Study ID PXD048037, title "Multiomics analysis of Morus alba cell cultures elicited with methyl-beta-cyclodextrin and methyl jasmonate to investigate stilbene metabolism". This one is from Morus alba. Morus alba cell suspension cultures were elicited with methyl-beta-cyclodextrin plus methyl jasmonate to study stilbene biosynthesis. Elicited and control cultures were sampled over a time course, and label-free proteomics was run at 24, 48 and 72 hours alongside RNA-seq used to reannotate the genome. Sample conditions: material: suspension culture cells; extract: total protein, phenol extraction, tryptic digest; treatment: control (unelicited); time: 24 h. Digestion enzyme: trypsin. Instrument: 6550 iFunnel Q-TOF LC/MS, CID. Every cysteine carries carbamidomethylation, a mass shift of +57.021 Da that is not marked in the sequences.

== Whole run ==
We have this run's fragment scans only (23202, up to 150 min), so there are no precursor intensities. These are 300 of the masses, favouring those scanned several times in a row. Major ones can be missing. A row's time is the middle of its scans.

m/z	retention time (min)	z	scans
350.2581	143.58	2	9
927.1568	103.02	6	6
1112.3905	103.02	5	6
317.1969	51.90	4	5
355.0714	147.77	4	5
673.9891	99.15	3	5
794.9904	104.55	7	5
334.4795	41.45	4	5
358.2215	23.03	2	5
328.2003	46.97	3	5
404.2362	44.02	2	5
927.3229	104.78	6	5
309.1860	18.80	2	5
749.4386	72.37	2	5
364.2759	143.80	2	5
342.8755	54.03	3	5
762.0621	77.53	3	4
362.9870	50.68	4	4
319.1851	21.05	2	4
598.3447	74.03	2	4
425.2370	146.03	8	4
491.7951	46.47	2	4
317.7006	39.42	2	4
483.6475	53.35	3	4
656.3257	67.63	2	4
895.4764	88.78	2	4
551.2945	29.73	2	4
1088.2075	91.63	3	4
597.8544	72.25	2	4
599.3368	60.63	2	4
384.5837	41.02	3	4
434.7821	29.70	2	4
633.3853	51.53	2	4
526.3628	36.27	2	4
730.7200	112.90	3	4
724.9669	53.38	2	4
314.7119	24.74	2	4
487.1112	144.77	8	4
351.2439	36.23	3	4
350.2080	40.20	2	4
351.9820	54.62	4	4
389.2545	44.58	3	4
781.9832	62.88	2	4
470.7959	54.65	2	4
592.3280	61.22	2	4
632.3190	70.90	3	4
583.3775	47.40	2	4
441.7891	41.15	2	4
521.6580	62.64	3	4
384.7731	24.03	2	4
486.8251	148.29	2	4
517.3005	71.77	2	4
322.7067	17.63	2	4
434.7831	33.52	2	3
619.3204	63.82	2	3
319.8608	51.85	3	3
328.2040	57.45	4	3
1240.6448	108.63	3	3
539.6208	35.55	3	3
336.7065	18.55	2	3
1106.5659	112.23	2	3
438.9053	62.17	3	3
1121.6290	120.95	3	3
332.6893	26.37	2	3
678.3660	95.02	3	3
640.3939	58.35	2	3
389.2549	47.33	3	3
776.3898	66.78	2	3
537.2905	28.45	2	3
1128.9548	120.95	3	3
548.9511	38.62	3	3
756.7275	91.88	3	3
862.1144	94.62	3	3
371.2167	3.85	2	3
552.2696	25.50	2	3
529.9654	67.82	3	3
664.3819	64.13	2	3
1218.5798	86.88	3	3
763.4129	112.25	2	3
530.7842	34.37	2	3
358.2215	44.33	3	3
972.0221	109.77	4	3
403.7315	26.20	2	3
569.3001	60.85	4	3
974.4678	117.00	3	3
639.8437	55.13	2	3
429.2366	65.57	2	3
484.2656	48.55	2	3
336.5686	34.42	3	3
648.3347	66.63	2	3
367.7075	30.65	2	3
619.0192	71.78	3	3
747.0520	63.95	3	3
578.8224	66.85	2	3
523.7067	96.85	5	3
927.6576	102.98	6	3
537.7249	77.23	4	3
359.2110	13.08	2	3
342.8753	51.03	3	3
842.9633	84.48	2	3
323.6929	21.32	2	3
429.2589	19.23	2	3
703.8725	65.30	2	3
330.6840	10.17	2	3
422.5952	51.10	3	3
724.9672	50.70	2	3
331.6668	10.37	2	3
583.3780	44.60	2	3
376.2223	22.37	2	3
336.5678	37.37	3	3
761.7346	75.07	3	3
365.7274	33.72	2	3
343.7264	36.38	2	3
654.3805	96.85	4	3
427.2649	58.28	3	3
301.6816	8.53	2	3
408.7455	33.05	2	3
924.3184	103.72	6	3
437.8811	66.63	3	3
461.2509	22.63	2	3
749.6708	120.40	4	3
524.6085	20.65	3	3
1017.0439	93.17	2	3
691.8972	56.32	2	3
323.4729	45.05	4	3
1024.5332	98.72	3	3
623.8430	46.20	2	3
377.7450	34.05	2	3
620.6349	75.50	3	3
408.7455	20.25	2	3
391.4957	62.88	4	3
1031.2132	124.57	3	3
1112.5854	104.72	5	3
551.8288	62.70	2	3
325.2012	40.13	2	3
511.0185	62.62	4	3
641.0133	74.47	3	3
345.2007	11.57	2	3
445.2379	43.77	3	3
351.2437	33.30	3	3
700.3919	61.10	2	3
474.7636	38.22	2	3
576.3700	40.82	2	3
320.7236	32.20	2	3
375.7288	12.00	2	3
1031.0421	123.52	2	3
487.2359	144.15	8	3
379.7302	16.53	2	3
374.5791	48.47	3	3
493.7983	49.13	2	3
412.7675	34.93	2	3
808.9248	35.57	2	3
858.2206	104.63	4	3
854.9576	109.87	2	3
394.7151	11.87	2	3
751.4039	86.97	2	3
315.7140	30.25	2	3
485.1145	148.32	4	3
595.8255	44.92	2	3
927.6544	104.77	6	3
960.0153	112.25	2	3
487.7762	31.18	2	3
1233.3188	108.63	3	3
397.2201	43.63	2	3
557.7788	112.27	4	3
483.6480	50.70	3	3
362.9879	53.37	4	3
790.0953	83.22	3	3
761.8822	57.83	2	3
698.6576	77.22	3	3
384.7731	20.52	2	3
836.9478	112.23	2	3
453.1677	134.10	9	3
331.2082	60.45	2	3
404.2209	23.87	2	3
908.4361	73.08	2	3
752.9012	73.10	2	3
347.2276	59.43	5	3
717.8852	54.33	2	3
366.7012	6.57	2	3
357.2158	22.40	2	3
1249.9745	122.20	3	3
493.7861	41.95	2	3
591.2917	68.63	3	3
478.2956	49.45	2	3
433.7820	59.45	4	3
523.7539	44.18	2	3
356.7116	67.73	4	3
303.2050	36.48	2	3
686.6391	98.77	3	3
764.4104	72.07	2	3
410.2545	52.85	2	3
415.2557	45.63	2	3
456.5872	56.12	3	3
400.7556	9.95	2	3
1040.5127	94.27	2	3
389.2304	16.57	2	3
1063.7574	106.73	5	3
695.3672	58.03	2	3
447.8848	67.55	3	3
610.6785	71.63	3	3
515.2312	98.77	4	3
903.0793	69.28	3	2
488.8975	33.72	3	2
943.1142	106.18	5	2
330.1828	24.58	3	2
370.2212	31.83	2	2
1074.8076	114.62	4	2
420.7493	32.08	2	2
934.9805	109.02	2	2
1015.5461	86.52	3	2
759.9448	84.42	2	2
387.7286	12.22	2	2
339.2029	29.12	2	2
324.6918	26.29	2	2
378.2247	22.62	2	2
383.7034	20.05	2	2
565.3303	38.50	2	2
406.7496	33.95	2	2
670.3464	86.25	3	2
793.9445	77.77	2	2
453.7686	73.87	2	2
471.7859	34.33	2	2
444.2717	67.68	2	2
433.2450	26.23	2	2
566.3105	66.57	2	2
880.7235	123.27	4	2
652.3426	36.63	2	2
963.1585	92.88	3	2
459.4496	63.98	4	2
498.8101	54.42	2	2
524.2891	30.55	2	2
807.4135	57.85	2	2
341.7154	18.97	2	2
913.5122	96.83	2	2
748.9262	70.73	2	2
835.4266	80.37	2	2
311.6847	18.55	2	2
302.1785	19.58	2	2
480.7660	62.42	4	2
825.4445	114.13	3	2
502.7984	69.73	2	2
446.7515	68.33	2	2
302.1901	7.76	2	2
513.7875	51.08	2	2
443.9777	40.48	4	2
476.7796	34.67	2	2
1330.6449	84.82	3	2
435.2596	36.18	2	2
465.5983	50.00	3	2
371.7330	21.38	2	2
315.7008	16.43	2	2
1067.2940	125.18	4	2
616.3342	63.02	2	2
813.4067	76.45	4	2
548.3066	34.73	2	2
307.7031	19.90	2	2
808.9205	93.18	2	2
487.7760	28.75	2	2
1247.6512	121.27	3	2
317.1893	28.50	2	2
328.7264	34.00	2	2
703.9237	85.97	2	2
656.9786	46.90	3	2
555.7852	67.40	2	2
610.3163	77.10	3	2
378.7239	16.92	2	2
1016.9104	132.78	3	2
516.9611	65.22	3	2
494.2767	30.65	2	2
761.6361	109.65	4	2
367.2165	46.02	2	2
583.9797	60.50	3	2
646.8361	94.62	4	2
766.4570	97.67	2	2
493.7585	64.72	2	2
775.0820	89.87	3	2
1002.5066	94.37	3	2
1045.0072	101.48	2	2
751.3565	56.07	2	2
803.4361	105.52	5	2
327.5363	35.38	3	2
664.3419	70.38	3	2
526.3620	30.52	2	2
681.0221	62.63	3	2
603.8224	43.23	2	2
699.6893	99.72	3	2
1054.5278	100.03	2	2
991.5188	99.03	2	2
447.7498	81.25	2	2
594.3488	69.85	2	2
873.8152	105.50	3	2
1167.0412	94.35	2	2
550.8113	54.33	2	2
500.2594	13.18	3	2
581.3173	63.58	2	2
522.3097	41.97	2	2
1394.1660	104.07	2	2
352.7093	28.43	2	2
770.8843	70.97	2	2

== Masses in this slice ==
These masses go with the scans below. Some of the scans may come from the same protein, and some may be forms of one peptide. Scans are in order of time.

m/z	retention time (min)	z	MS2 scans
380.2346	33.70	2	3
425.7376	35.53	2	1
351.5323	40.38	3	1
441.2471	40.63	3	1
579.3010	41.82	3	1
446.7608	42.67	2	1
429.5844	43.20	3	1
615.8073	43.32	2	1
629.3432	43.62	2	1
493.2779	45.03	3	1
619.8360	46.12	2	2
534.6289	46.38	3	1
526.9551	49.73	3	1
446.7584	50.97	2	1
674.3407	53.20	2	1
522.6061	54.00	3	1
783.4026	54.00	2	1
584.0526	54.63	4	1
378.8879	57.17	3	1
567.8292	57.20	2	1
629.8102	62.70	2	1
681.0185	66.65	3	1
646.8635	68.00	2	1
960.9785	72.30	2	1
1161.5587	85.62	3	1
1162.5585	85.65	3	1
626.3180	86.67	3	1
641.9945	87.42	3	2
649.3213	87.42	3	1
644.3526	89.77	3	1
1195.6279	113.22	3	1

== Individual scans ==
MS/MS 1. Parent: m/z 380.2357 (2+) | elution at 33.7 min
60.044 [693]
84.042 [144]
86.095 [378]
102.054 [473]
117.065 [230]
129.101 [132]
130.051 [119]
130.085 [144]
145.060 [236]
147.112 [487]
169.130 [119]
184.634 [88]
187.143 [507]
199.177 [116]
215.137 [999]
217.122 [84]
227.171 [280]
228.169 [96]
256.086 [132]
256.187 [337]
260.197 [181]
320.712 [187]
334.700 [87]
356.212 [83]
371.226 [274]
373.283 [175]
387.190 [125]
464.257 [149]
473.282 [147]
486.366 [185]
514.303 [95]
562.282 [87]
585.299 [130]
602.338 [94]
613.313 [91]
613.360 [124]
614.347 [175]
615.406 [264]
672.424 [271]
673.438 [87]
Peak labels: 60.044 = a1, 86.095 = Imm-L/I, 102.054 = Imm-E, 117.065 = a2, 129.101 = y1-H2O, 130.085 = y1-NH3, 145.060 = b2, 147.112 = y1, 260.197 = y2, 371.226 = precursor-H2O++, 373.283 = y3, 387.190 = b4, 486.366 = y4, 613.360 = b6, 615.406 = y5, 672.424 = y6
Possible identities:
* SGELLIK	high, 99%
Protein: Succinate-semialdehyde dehydrogenase (Acetylating) (L484_013106, W9RCD5, Morus notabilis)

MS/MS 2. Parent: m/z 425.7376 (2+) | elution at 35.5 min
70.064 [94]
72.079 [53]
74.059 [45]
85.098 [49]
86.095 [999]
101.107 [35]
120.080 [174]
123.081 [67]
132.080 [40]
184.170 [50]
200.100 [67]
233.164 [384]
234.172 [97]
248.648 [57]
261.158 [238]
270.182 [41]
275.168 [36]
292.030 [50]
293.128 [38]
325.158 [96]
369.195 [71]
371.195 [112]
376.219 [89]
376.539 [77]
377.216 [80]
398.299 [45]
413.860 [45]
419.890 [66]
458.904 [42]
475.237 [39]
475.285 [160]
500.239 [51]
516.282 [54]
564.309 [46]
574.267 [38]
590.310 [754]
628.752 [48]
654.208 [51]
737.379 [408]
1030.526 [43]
Peak labels: 72.079 = Imm-V, 74.059 = Imm-T, 86.095 = Imm-L/I, 101.107 = Imm-K, 120.080 = Imm-F, 233.164 = a2, 261.158 = b2, 275.168 = y3, 369.195 = y7++, 376.219 = y4, 475.285 = y5, 590.310 = y6, 737.379 = y7
Possible identities:
* IFDVTAGK	high, 99%
Protein: Putative steroid-binding protein 3 (L484_025483, W9RWV8, Morus notabilis)

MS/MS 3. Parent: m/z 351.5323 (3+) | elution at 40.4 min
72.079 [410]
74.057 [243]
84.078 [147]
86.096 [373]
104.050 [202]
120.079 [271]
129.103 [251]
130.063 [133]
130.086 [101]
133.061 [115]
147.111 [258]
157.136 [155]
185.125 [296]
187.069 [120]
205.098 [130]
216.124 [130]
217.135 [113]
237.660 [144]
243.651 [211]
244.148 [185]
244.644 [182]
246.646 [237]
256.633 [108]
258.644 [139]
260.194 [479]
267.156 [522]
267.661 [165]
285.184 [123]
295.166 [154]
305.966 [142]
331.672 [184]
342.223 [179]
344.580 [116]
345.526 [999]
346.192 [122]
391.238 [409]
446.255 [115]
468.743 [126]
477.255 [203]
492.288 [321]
Peak labels: 72.079 = Imm-V, 86.096 = Imm-L/I, 104.050 = Imm-M, 120.079 = Imm-F, 130.086 = y1-NH3, 147.111 = y1, 187.069 = int DA, 246.646 = y4++, 260.194 = y2, 331.672 = b6++, 345.526 = precursor-H2O+++, 391.238 = y3, 468.743 = y8-NH3++, 477.255 = y8++, 492.288 = y4
Possible identities:
* VKDAFTMIK	high, 98%
Protein: Patellin-3 (L484_008304, W9RNQ0, Morus notabilis)

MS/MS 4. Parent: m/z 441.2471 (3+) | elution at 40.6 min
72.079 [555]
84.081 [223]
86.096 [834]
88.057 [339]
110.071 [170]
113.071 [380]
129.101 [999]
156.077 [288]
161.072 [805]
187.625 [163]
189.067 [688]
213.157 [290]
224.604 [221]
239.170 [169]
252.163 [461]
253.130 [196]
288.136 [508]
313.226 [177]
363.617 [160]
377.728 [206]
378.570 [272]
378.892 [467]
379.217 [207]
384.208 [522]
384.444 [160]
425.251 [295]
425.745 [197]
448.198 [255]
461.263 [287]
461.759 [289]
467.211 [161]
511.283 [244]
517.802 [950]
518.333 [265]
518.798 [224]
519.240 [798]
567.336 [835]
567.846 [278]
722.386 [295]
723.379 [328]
Peak labels: 72.079 = Imm-V, 84.081 = Imm-K-NH3, 86.096 = Imm-L/I, 110.071 = Imm-H, 156.077 = y1, 161.072 = a2, 189.067 = b2, 253.130 = y2, 288.136 = b3, 313.226 = int IAK, 425.745 = y8++, 461.263 = y9++, 517.802 = y10++, 567.336 = y11++, 722.386 = y7
Possible identities:
* GMVIAKPGTITPH	medium, 70%
* GMVLAKPGTITPH	very low, 25%
Protein: Elongation factor Tu (L484_001831, W9S434, Morus notabilis)

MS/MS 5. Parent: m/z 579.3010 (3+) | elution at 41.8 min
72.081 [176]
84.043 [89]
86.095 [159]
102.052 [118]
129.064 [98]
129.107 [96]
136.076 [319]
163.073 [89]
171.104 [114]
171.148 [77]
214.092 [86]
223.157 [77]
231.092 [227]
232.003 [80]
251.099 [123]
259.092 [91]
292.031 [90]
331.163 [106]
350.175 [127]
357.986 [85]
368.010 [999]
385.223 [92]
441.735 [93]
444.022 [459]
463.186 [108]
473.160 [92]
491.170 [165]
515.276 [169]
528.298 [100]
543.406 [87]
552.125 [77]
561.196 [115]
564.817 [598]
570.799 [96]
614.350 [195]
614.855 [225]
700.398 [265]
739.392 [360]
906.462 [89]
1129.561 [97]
Peak labels: 72.081 = Imm-V, 84.043 = Imm-E-H2O, 86.095 = Imm-L/I, 136.076 = Imm-Y, 259.092 = b2, 491.170 = b4-H2O, 515.276 = y9++, 564.817 = y10++, 614.350 = y11++, 614.855 = y11++ M+1, 700.398 = y6, 739.392 = y13++
Possible identities:
* EESYVVSELPEAQKK	fairly high, 90%
Protein: Patellin-3 (L484_008304, W9RNQ0, Morus notabilis)

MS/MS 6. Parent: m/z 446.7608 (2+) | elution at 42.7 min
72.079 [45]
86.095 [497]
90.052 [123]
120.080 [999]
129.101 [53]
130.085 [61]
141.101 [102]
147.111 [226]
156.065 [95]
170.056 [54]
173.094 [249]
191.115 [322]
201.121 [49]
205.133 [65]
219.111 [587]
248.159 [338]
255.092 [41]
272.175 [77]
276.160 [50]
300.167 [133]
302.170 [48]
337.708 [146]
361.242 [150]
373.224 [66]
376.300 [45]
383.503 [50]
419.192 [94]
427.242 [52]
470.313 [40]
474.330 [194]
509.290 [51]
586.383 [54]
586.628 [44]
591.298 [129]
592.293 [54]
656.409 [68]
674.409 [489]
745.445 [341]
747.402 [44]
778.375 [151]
Peak labels: no ion series assigned
Possible identities: no peptide assigned

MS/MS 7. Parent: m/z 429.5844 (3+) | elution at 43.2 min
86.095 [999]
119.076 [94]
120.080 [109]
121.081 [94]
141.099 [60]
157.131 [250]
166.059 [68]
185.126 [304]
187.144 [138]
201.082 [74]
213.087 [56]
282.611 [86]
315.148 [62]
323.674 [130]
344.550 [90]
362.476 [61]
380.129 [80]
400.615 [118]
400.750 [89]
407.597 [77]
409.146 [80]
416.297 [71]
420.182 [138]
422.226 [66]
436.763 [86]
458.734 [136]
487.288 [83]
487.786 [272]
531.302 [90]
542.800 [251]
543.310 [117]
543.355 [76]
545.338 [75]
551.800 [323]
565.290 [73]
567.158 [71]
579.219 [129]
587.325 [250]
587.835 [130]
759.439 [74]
Peak labels: 86.095 = Imm-L/I, 157.131 = a2, 185.126 = b2, 436.763 = y7++, 487.288 = y8++, 542.800 = y9-H2O++, 551.800 = y9++, 587.325 = y10++, 759.439 = y6
Possible identities:
* LAETLDIEVKR	high, 98%
Protein: Auxilin-related protein 2 (L484_009010, W9RST2, Morus notabilis)

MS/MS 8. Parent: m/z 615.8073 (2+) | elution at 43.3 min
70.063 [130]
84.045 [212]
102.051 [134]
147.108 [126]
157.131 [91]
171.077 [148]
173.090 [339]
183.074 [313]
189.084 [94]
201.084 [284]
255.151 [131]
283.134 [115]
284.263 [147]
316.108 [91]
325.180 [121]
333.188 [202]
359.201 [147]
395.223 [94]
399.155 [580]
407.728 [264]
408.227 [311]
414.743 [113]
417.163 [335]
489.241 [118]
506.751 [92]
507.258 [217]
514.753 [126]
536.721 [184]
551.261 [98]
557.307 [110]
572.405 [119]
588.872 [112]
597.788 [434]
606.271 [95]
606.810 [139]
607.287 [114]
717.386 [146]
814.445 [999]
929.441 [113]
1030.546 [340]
Peak labels: 70.063 = Imm-P, 84.045 = Imm-E-H2O, 173.090 = a2, 183.074 = b2-H2O, 201.084 = b2, 316.108 = b3, 333.188 = y2, 359.201 = y6++, 399.155 = b4-H2O, 407.728 = y7++, 417.163 = b4, 489.241 = y4-H2O, 506.751 = y9-H2O++, 507.258 = y4, 606.810 = precursor-H2O++, 607.287 = precursor-NH3++, 717.386 = y6, 814.445 = y7
Possible identities:
* EADTPPLSSWK	high, 99%
Protein: NADP-dependent oxidoreductase domain-containing protein (L484_021750, W9RWG0, Morus notabilis)

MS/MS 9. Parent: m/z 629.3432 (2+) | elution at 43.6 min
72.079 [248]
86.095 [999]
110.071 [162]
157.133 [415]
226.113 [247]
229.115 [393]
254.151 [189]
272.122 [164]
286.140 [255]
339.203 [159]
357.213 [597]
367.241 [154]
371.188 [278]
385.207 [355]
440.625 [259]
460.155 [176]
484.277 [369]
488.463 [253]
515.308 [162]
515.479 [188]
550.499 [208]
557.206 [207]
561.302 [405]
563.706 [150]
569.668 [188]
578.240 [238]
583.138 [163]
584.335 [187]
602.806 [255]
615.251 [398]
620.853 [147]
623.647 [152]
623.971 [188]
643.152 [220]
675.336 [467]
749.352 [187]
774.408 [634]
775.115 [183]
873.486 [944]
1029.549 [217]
Peak labels: 72.079 = Imm-V, 86.095 = Imm-L/I, 229.115 = b2, 272.122 = int DGV, 286.140 = b3, 357.213 = a4, 371.188 = int DGVV, 385.207 = b4, 484.277 = b5, 561.302 = y5, 675.336 = y6, 774.408 = y7, 873.486 = y8, 1029.549 = y10
Possible identities:
* LDGVVVNGSLER	high, 99%
Protein: cysteine desulfurase (L484_007761, W9RYP8, Morus notabilis)

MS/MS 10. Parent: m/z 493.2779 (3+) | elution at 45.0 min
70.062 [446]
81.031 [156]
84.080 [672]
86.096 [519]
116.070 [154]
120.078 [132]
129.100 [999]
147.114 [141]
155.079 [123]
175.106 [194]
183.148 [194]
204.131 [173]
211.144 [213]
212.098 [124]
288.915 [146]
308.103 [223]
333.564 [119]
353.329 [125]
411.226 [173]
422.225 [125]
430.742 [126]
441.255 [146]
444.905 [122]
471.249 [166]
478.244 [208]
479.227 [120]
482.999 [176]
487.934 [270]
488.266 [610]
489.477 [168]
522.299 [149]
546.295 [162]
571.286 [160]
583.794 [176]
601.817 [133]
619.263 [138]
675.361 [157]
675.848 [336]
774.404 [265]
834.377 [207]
Peak labels: 70.062 = Imm-P, 84.080 = Imm-K-NH3, 86.096 = Imm-L/I, 120.078 = Imm-F, 147.114 = y1, 204.131 = y2, 546.295 = b4-H2O, 601.817 = y10++, 675.361 = y11++
Possible identities:
* KFCKPNLIWSGK	fairly high, 90%
Protein: Phosphoserine aminotransferase (L484_026578, W9SMR2, Morus notabilis)

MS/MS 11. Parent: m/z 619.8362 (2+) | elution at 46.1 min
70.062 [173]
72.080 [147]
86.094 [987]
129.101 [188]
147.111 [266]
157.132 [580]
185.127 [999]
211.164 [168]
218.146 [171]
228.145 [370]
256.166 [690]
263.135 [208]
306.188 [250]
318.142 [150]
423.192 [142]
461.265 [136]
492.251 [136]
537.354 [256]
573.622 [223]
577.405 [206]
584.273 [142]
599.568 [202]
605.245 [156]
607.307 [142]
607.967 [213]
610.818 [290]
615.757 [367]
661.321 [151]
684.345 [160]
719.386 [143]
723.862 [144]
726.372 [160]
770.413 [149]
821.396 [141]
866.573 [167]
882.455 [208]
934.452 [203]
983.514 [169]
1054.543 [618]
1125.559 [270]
Peak labels: 72.080 = Imm-V, 86.094 = Imm-L/I, 129.101 = y1-H2O, 147.111 = y1, 157.132 = a2, 185.127 = b2, 218.146 = y2, 256.166 = b3, 492.251 = y9++, 607.307 = b6, 610.818 = precursor-H2O++, 719.386 = y7, 821.396 = b8, 882.455 = y8, 983.514 = y9, 1054.543 = y10, 1125.559 = y11
Possible identities:
* IAATYSDVLSAK	high, 99%
Protein: Leucine aminopeptidase 3 (L484_002874, W9RX96, Morus notabilis)

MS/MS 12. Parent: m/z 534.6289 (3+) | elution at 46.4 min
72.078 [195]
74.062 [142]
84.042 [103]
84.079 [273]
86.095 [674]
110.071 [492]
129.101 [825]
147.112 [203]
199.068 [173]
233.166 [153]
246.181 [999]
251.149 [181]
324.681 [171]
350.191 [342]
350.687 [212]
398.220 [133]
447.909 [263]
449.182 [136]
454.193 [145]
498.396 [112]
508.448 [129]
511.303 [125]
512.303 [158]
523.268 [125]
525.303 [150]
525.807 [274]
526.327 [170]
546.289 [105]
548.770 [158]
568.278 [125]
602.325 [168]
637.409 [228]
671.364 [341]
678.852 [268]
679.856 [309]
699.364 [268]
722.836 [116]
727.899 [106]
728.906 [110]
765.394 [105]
Peak labels: 72.078 = Imm-V, 86.095 = Imm-L/I, 110.071 = Imm-H, 129.101 = y1-H2O, 147.112 = y1, 233.166 = a2, 246.181 = y2, 251.149 = int IH, 350.191 = y7++, 398.220 = b3, 447.909 = y12+++, 454.193 = int PPSGD, 511.303 = b4, 546.289 = y10++, 602.325 = y6, 671.364 = y12++, 678.852 = b12++, 699.364 = y7, 727.899 = y13++
Possible identities:
* FIHLTYKPPSGDVK	high, 99%
Protein: Leucine aminopeptidase 3 (L484_002874, W9RX96, Morus notabilis)

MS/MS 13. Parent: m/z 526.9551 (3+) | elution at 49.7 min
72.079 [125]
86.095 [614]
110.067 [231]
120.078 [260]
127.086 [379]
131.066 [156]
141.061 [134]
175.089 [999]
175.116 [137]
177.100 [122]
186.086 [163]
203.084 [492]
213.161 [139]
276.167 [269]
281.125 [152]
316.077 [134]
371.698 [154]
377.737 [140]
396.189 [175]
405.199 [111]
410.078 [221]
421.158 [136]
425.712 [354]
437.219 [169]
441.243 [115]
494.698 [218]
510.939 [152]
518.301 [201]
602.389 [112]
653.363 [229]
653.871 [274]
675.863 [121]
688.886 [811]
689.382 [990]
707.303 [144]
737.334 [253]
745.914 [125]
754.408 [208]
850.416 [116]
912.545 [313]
Peak labels: 86.095 = Imm-L/I, 175.089 = a2, 175.116 = y1, 186.086 = int AN, 203.084 = b2, 276.167 = y2, 518.301 = y4, 653.363 = y12++, 688.886 = y13++, 689.382 = y13++ M+1, 754.408 = y14++, 912.545 = y8
Possible identities:
* AMANAAHPALILETR	high, 99%
Protein: nicotinate-nucleotide diphosphorylase (carboxylating) (L484_009961, W9SGV4, Morus notabilis)

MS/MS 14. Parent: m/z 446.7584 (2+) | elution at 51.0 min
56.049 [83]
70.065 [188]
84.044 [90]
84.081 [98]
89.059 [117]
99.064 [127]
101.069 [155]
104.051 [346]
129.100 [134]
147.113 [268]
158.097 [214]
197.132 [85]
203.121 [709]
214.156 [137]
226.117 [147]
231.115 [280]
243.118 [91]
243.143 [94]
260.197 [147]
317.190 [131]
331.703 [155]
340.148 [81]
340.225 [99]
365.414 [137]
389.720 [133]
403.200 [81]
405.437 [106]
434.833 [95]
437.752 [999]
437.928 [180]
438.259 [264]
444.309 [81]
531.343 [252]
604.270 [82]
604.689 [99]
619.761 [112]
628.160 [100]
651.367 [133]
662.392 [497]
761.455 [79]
Peak labels: no ion series assigned
Possible identities: unidentified

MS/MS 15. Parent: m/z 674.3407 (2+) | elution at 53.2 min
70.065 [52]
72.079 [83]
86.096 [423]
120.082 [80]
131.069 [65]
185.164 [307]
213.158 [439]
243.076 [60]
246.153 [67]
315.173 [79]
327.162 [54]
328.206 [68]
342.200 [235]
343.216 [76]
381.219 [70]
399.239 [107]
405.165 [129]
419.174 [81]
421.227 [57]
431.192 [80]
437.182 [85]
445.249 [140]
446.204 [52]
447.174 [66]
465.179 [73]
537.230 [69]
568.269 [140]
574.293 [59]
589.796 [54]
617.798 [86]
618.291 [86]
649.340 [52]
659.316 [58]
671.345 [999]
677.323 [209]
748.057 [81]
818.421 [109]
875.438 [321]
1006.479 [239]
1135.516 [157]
Peak labels: 70.065 = Imm-P, 72.079 = Imm-V, 86.096 = Imm-L/I, 120.082 = Imm-F, 185.164 = a2, 213.158 = b2, 246.153 = y2, 342.200 = b3, 431.192 = int GFPE, 445.249 = y4, 465.179 = int EMGF, 568.269 = y10++, 574.293 = y5, 617.798 = y11++, 649.340 = a6, 659.316 = b6-H2O, 671.345 = y6, 677.323 = b6, 818.421 = y7, 875.438 = y8, 1006.479 = y9, 1135.516 = y10
Possible identities:
* LVEMGFPEAQAR	high, 99%
Protein: E2 ubiquitin-conjugating enzyme (L484_008835, W9RHB5, Morus notabilis)

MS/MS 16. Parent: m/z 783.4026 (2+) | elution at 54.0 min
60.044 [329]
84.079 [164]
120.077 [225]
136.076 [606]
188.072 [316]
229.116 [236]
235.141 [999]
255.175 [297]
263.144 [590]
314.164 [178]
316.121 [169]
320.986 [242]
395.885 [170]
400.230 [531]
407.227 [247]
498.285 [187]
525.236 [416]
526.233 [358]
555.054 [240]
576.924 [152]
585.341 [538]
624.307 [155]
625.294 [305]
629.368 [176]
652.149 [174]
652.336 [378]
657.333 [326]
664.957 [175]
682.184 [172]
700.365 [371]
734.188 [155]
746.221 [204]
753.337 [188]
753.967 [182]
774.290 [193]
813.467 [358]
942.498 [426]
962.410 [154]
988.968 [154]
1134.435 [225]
Peak labels: 136.076 = Imm-Y, 229.116 = int VE, 235.141 = a2, 400.230 = y4, 407.227 = y8++, 525.236 = b4, 585.341 = y6, 624.307 = b5, 652.336 = y12++, 700.365 = y7, 753.337 = b6, 813.467 = y8, 942.498 = y9
Possible identities:
* VYFDVEIDGKPAGR	high, 99%
Protein: Peptidyl-prolyl cis-trans isomerase (L484_022005, W9RP45, Morus notabilis)

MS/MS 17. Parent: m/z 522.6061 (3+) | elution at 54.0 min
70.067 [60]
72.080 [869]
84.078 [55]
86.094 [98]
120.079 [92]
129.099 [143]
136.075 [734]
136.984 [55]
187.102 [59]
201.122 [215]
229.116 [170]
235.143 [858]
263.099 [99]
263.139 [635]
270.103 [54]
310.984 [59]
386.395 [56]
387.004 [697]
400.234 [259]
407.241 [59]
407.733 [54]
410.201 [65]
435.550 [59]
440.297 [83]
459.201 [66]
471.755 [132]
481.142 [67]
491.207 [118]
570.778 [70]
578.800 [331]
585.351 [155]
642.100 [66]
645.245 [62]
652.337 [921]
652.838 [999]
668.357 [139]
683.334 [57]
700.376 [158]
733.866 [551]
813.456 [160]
Same neutral mass as scan 16, at another charge and at about the same time. Recurring here: that scan's y4, y6, y7, y8 and y12++.
Peak labels: 70.067 = Imm-P, 72.080 = Imm-V, 86.094 = Imm-L/I, 120.079 = Imm-F, 136.075 = Imm-Y, 235.143 = a2, 263.139 = b2, 400.234 = y4, 410.201 = b3, 471.755 = y9++, 578.800 = y11++, 585.351 = y6, 652.337 = y12++, 652.838 = y12++ M+1, 700.376 = y7, 733.866 = y13++, 813.456 = y8
Possible identities:
* VYFDVEIDGKPAGR	high, 99%
Protein: Peptidyl-prolyl cis-trans isomerase (L484_022005, W9RP45, Morus notabilis)

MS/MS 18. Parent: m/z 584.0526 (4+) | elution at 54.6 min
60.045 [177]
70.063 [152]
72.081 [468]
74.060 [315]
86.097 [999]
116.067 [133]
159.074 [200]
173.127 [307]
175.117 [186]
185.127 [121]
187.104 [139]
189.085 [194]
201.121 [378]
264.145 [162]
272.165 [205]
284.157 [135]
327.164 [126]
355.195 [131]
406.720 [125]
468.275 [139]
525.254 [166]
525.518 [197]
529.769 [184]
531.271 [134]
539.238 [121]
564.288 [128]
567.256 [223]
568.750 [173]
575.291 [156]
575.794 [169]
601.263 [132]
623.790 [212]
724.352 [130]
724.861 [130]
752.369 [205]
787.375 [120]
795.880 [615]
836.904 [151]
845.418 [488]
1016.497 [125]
Peak labels: 60.045 = Imm-S, 72.081 = Imm-V, 74.060 = Imm-T, 86.097 = Imm-L/I, 159.074 = int AS, 173.127 = a2, 175.117 = y1, 185.127 = int AI, 189.085 = int ST, 201.121 = b2, 284.157 = b3-H2O, 355.195 = b4-H2O, 531.271 = b6, 567.256 = y9++, 623.790 = y10++, 752.369 = y13++, 787.375 = y14-NH3++, 795.880 = y14++, 836.904 = y15-NH3++, 845.418 = y15++, 1016.497 = y19++
Possible identities:
* LSTASAIVSGTVLGTHDDNRYR	fairly high, 90%
Protein: Leucine aminopeptidase 3 (L484_002874, W9RX96, Morus notabilis)

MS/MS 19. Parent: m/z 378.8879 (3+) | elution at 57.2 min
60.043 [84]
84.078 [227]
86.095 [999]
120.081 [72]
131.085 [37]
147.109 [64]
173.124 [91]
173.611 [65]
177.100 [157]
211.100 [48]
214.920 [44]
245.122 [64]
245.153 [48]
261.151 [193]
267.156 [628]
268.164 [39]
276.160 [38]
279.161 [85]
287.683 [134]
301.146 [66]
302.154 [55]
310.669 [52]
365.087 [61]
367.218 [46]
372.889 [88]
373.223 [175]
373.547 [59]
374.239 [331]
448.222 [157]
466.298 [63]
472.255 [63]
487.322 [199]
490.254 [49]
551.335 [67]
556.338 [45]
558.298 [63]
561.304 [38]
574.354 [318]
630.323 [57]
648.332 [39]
Peak labels: 60.043 = Imm-S, 86.095 = Imm-L/I, 120.081 = Imm-F, 261.151 = y2, 287.683 = y5++, 301.146 = b3, 372.889 = precursor-H2O+++, 374.239 = y3, 448.222 = b4, 487.322 = y4, 556.338 = y5-H2O, 561.304 = b5, 574.354 = y5, 630.323 = b6-H2O, 648.332 = b6
Possible identities:
* GKDFLSIINK	high, 99%
Protein: Phosphoserine aminotransferase (L484_026578, W9SMR2, Morus notabilis)

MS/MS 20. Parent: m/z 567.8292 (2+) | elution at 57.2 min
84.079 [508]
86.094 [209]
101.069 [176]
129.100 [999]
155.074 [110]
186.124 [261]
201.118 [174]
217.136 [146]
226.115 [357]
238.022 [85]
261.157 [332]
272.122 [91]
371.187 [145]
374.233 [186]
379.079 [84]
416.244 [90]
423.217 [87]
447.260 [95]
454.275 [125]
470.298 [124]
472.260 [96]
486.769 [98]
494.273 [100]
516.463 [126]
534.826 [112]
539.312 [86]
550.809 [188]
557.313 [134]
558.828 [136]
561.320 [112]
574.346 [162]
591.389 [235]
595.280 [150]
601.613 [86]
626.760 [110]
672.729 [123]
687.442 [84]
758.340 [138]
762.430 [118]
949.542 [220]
The same neutral mass as scan 19, in a different charge state and at about the same time. Shared peaks include that scan's y2, y3 and y5.
Peak labels: 86.094 = Imm-L/I, 186.124 = b2, 261.157 = y2, 374.233 = y3, 470.298 = y4-NH3, 539.312 = y9++, 558.828 = precursor-H2O++, 574.346 = y5, 687.442 = y6, 949.542 = y8
Possible identities:
* GKDFLSIINK	high, 99%
Protein: Phosphoserine aminotransferase (L484_026578, W9SMR2, Morus notabilis)

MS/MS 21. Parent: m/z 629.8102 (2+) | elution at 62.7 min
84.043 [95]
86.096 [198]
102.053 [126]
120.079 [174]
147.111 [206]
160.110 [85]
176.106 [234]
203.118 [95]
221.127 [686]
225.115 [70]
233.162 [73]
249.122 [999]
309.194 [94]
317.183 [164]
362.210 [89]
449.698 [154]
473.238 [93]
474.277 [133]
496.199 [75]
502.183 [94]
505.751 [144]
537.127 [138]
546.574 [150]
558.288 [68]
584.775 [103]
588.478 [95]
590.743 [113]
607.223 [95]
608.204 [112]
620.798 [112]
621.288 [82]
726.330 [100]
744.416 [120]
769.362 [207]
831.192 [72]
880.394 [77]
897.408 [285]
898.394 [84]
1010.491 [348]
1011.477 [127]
Peak labels: 84.043 = Imm-E-H2O, 86.096 = Imm-L/I, 120.079 = Imm-F, 147.111 = y1, 221.127 = a2, 249.122 = b2, 362.210 = b3, 473.238 = b4-NH3, 505.751 = y8++, 620.798 = precursor-H2O++, 621.288 = precursor-NH3++, 769.362 = y6, 880.394 = y7-NH3, 897.408 = y7, 1010.491 = y8
Possible identities:
* TFLQCFESVK	fairly high, 90%
Protein: Succinate-semialdehyde dehydrogenase (Acetylating) (L484_013106, W9RCD5, Morus notabilis)

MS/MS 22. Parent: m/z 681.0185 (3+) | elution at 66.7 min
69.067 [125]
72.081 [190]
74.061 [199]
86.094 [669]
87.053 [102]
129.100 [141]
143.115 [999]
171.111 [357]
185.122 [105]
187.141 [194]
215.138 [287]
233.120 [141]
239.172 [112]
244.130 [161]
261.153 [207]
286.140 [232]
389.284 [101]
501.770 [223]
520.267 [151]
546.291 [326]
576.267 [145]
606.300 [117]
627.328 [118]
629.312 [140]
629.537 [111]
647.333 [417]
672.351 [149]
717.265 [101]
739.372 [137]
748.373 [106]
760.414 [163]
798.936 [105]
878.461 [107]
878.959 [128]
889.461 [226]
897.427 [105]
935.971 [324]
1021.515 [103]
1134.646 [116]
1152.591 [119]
Peak labels: 72.081 = Imm-V, 74.061 = y1++, 86.094 = Imm-L/I, 129.100 = y1-H2O, 143.115 = a2, 171.111 = b2, 215.138 = int TI, 244.130 = y2-NH3, 261.153 = y2, 286.140 = b3, 501.770 = y9++, 520.267 = b10++, 546.291 = y5, 647.333 = y6, 739.372 = b14-H2O++, 748.373 = b14++, 760.414 = y7, 878.461 = y16++, 878.959 = y16++ M+1, 889.461 = y8, 935.971 = y17++, 1021.515 = b10-H2O, 1152.591 = b11
Possible identities:
* AVDVSDHTITLELTGDLNK	high, 99%
Protein: ACT domain-containing protein (L484_011796, W9S3U2, Morus notabilis)

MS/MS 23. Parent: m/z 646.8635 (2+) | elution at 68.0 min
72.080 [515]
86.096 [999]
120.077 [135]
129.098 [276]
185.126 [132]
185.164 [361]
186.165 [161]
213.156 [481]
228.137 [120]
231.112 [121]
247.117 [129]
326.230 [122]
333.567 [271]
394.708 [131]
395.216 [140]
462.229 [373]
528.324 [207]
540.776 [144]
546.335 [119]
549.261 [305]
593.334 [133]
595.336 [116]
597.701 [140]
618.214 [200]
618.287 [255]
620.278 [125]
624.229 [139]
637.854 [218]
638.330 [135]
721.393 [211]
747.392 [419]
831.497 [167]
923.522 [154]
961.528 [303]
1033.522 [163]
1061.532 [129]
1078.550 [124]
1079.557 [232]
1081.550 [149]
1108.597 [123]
Peak labels: 72.080 = Imm-V, 86.096 = Imm-L/I, 185.126 = b2, 462.229 = y4, 528.324 = b5-H2O, 546.335 = b5, 549.261 = y5, 637.854 = precursor-H2O++, 747.392 = y7, 831.497 = b8, 961.528 = y9, 1108.597 = y10
Possible identities:
* ALFTIVVSGT[Formyl]EK	very low, 25%
* ALFTIVVS[Formyl]GTEK	very low, 10%
* something unlisted	medium, 65%
Protein: ACT domain-containing protein (L484_011796, W9S3U2, Morus notabilis), if the peptide is right

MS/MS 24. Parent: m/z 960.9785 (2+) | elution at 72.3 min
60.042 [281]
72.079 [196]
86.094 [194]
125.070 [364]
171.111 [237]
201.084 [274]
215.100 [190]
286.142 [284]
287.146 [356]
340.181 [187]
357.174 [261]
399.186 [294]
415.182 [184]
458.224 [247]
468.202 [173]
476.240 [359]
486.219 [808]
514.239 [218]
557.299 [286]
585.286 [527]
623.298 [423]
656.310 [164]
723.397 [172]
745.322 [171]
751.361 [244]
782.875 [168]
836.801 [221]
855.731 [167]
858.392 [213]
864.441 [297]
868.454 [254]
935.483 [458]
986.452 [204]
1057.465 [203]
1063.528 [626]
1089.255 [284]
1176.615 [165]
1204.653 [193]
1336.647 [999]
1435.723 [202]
Peak labels: 72.079 = Imm-V, 86.094 = Imm-L/I, 171.111 = int VA, 201.084 = int AE, 215.100 = int DV, 286.142 = b3, 357.174 = b4, 415.182 = int DVAE, 458.224 = y4-H2O, 468.202 = b5-H2O, 476.240 = y4, 486.219 = b5, 585.286 = b6, 623.298 = y5, 745.322 = b7, 751.361 = y6, 782.875 = y13++, 858.392 = b8, 864.441 = y7, 935.483 = y8, 986.452 = b9, 1063.528 = y9, 1176.615 = y10, 1336.647 = y11, 1435.723 = y12
Possible identities:
* ADVAEVCIQALQFEEAK	high, 99%
Protein: NAD(P)-binding domain-containing protein (L484_021269, W9SIH0, Morus notabilis)

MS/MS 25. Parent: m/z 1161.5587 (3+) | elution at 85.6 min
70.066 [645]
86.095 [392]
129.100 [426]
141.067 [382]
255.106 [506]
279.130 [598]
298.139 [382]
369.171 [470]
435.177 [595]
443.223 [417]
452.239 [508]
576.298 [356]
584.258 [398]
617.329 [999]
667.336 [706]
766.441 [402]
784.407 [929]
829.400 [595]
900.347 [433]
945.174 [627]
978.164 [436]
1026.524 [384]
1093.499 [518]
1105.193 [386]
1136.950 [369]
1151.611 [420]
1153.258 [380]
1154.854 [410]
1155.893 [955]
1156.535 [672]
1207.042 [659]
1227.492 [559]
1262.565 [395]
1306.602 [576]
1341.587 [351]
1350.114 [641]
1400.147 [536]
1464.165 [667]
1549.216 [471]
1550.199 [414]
Peak labels: 70.066 = Imm-P, 86.095 = Imm-L/I, 129.100 = y1-H2O, 369.171 = b4-NH3, 443.223 = b5, 617.329 = y5, 667.336 = b7-H2O, 784.407 = b8, 1093.499 = y19++, 1207.042 = y22++, 1262.565 = y23-NH3++, 1306.602 = y24++, 1341.587 = y25-NH3++, 1350.114 = y25++, 1464.165 = y27++, 1549.216 = y29++
Possible identities:
* LGSQGLEVSAQGLGCMGM[Oxidation]SAFYGPPKPEPEMIK	low, 45%
* LGSQGLEVSAQGLGCM[Oxidation]GMSAFYGPPKPEPEMIK	low, 40%
Protein: NADP-dependent oxidoreductase domain-containing protein (L484_021750, W9RWG0, Morus notabilis)

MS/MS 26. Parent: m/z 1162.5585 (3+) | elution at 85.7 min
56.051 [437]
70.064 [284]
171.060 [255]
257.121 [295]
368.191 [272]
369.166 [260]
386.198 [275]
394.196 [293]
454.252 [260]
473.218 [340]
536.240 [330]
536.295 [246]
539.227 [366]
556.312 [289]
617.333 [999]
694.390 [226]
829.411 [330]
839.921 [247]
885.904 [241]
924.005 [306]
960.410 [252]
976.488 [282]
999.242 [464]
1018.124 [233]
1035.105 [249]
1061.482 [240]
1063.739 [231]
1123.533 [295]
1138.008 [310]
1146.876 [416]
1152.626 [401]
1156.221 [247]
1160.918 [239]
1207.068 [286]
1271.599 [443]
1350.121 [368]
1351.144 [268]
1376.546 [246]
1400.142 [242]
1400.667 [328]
Peak labels: 70.064 = Imm-P, 368.191 = b4-H2O, 386.198 = b4, 556.312 = b6, 617.333 = y5, 1207.068 = y22++, 1350.121 = y25++
Possible identities:
* LGSQGLEVSAQGLGCMGM[Oxidation]SAFYGPPKPEPEMIK isolated at M+3	very low, 30%
* LGSQGLEVSAQGLGCM[Oxidation]GMSAFYGPPKPEPEMIK isolated at M+3	very low, 30%
* something unlisted	low, 40%
Protein: NADP-dependent oxidoreductase domain-containing protein (L484_021750, W9RWG0, Morus notabilis), if the peptide is right

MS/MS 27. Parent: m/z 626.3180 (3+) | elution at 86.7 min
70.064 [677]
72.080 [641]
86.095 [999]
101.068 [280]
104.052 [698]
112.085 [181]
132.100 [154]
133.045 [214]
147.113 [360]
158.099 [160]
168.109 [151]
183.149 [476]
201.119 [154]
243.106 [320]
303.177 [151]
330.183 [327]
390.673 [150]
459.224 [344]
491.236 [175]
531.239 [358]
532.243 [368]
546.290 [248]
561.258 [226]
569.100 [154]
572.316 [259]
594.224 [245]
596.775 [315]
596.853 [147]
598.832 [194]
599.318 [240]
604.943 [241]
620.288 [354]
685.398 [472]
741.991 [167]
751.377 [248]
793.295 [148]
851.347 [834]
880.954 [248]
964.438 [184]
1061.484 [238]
Peak labels: 70.064 = Imm-P, 72.080 = Imm-V, 86.095 = Imm-L/I, 104.052 = Imm-M, 330.183 = b3, 459.224 = b4, 491.236 = y4, 531.239 = y9++, 572.316 = b5, 596.775 = y10++, 620.288 = y5, 685.398 = b6, 851.347 = y7, 964.438 = y8, 1061.484 = y9
Possible identities:
* MVVELIMPIACEQGMR	fairly high, 90%
Protein: Elongation factor Tu (L484_001831, W9S434, Morus notabilis)

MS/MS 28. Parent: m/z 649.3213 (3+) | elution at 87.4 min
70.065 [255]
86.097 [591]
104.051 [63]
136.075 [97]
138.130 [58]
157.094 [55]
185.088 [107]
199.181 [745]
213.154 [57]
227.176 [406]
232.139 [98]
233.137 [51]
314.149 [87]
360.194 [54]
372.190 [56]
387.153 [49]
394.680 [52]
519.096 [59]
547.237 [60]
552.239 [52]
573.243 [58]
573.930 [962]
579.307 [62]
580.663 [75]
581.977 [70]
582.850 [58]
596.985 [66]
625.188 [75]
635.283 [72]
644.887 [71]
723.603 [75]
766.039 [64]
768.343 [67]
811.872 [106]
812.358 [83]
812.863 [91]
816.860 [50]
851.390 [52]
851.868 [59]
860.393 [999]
Peak labels: no ion series assigned
Possible identities: no peptide assigned

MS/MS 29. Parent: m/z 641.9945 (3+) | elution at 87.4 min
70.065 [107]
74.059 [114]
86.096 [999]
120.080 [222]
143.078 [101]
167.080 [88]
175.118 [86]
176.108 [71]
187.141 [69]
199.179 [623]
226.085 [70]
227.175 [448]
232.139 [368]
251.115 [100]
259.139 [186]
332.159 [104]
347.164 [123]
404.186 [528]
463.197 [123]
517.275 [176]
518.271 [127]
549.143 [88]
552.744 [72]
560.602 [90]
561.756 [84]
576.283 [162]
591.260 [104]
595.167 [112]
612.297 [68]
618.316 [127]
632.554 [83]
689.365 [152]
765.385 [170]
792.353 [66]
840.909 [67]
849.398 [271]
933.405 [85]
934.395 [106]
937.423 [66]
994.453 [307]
Peak labels: 70.065 = Imm-P, 74.059 = Imm-T, 86.096 = Imm-L/I, 120.080 = Imm-F, 175.118 = y1, 199.179 = a2, 227.175 = b2, 232.139 = y2, 259.139 = y5++, 332.159 = int PSF, 347.164 = y3, 404.186 = y4, 463.197 = int PSFM, 517.275 = y5, 561.756 = y11++, 576.283 = int PSFML, 618.316 = y6, 689.365 = b6, 765.385 = y7, 792.353 = y15-NH3++, 849.398 = y16++, 937.423 = y9, 994.453 = y10
Possible identities:
* IIPSFMLQGGDFTLGDGR	high, 99%
Protein: Peptidyl-prolyl cis-trans isomerase (L484_022005, W9RP45, Morus notabilis)

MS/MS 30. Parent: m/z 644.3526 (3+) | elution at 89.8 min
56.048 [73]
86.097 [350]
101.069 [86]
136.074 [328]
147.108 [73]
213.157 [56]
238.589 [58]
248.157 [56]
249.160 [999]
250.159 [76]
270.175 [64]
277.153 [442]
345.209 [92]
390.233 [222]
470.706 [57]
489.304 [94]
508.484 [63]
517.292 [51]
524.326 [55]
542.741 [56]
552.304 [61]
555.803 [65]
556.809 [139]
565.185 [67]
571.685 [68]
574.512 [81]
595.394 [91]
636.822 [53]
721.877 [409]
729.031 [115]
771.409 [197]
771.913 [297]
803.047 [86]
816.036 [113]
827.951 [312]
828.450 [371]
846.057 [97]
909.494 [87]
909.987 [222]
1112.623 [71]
Peak labels: 86.097 = Imm-L/I, 136.074 = Imm-Y, 248.157 = y2, 249.160 = a2, 277.153 = b2, 390.233 = b3, 489.304 = b4, 552.304 = y14+++, 556.809 = y9++, 636.822 = y10++, 721.877 = b12++, 771.409 = y13++, 771.913 = y13++ M+1, 827.951 = y14++, 828.450 = y14++ M+1, 909.494 = y15++, 1112.623 = y9
Possible identities:
* LYLVGLCPHELFQLTK	high, 99%
Protein: RNA-binding protein Luc7-like 2 (L484_005579, W9RF29, Morus notabilis)

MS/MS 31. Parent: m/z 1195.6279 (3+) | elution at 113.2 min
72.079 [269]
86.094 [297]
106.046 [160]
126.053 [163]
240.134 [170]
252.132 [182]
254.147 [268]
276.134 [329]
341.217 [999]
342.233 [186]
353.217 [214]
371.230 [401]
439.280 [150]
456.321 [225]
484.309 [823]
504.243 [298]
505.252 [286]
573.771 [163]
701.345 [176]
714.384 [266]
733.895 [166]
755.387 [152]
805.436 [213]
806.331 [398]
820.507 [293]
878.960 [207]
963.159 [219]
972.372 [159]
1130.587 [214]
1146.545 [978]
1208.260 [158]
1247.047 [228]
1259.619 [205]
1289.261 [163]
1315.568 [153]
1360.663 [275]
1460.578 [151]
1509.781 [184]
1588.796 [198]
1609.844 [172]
Peak labels: 72.079 = Imm-V, 86.094 = Imm-L/I, 252.132 = int PGP, 276.134 = int FQ, 341.217 = y3, 353.217 = b4-H2O, 371.230 = b4, 484.309 = b5, 504.243 = int FQID, 573.771 = y10++, 714.384 = y6, 1146.545 = y10, 1259.619 = y11, 1360.663 = y12, 1509.781 = b16, 1588.796 = y14
Possible identities:
* LVGTIPGPIGTPYEGGVFQIDITLPDGYPFEPPK	fairly high, 90%
Protein: E2 ubiquitin-conjugating enzyme (L484_008835, W9RHB5, Morus notabilis)

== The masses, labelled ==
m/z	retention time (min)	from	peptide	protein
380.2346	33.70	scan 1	SGELLIK	Succinate-semialdehyde dehydrogenase (Acetylating) (W9RCD5)
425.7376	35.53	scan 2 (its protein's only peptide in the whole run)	IFDVTAGK	Putative steroid-binding protein 3 (W9RWV8) (rests on one peptide)
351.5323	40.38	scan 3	VKDAFTMIK	Patellin-3 (W9RNQ0)
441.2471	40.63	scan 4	GMVIAKPGTITPH (I or L uncertain)	Elongation factor Tu (W9S434)
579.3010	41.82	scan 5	EESYVVSELPEAQKK	Patellin-3 (W9RNQ0)
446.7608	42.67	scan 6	not assigned	-
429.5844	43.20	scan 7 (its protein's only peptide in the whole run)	LAETLDIEVKR	Auxilin-related protein 2 (W9RST2) (rests on one peptide)
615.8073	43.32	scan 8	EADTPPLSSWK	NADP-dependent oxidoreductase domain-containing protein (W9RWG0)
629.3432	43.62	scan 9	LDGVVVNGSLER	cysteine desulfurase (W9RYP8)
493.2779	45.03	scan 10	KFCKPNLIWSGK	Phosphoserine aminotransferase (W9SMR2)
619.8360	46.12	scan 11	IAATYSDVLSAK	Leucine aminopeptidase 3 (W9RX96)
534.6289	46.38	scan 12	FIHLTYKPPSGDVK	Leucine aminopeptidase 3 (W9RX96)
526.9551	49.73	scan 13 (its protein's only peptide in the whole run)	AMANAAHPALILETR	nicotinate-nucleotide diphosphorylase (carboxylating) (W9SGV4) (rests on one peptide)
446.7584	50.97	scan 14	not assigned	-
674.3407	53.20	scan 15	LVEMGFPEAQAR	E2 ubiquitin-conjugating enzyme (W9RHB5)
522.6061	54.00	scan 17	VYFDVEIDGKPAGR	Peptidyl-prolyl cis-trans isomerase (W9RP45)
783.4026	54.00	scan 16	VYFDVEIDGKPAGR	Peptidyl-prolyl cis-trans isomerase (W9RP45)
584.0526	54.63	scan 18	LSTASAIVSGTVLGTHDDNRYR	Leucine aminopeptidase 3 (W9RX96)
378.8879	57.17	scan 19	GKDFLSIINK	Phosphoserine aminotransferase (W9SMR2)
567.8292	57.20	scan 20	GKDFLSIINK	Phosphoserine aminotransferase (W9SMR2)
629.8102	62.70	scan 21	TFLQCFESVK	Succinate-semialdehyde dehydrogenase (Acetylating) (W9RCD5)
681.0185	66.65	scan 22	AVDVSDHTITLELTGDLNK	ACT domain-containing protein (W9S3U2)
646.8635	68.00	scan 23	ALFTIVVSGT[Formyl]EK (only a guess)	ACT domain-containing protein (W9S3U2), if the peptide is right
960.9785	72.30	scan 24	ADVAEVCIQALQFEEAK	NAD(P)-binding domain-containing protein (W9SIH0)
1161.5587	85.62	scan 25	LGSQGLEVSAQGLGCMGM[Oxidation]SAFYGPPKPEPEMIK (site uncertain)	NADP-dependent oxidoreductase domain-containing protein (W9RWG0)
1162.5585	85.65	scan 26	LGSQGLEVSAQGLGCMGM[Oxidation]SAFYGPPKPEPEMIK isolated at M+3 (only a guess)	NADP-dependent oxidoreductase domain-containing protein (W9RWG0), if the peptide is right
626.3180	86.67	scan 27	MVVELIMPIACEQGMR	Elongation factor Tu (W9S434)
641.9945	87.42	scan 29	IIPSFMLQGGDFTLGDGR	Peptidyl-prolyl cis-trans isomerase (W9RP45)
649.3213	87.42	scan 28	not assigned	-
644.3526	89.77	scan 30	LYLVGLCPHELFQLTK	RNA-binding protein Luc7-like 2 (W9RF29)
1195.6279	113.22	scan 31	LVGTIPGPIGTPYEGGVFQIDITLPDGYPFEPPK	E2 ubiquitin-conjugating enzyme (W9RHB5)

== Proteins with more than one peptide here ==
- Scans 1 and 21: 2 peptides of Succinate-semialdehyde dehydrogenase (Acetylating) (L484_013106, W9RCD5, Morus notabilis). These scans cover residues 114-120 and 361-370 of its 461 residues.
- Scans 3 and 5: 2 peptides of Patellin-3 (L484_008304, W9RNQ0, Morus notabilis). These scans cover residues 89-103 and 324-332 of its 635 residues.
- Scans 4 and 27: 2 peptides of Elongation factor Tu (L484_001831, W9S434, Morus notabilis). These scans cover residues 372-384 and 446-461 of its 481 residues.
- Scans 8 and 25: 2 peptides of NADP-dependent oxidoreductase domain-containing protein (L484_021750, W9RWG0, Morus notabilis). These scans cover residues 9-41 and 357-367 of its 369 residues. Scan 26 may belong here too.
- Scans 10, 19 and 20: 2 peptides of Phosphoserine aminotransferase (L484_026578, W9SMR2, Morus notabilis). These scans cover residues 104-113 and 173-184 of its 422 residues.
- Scans 11, 12 and 18: 3 peptides of Leucine aminopeptidase 3 (L484_002874, W9RX96, Morus notabilis). These scans cover residues 205-226, 288-299 and 327-340 of its 579 residues.
- Scans 15 and 31: 2 peptides of E2 ubiquitin-conjugating enzyme (L484_008835, W9RHB5, Morus notabilis). These scans cover residues 36-69 and 164-175 of its 195 residues.
- Scans 16, 17 and 29: 2 peptides of Peptidyl-prolyl cis-trans isomerase (L484_022005, W9RP45, Morus notabilis). These scans cover residues 37-50 and 94-111 of its 204 residues.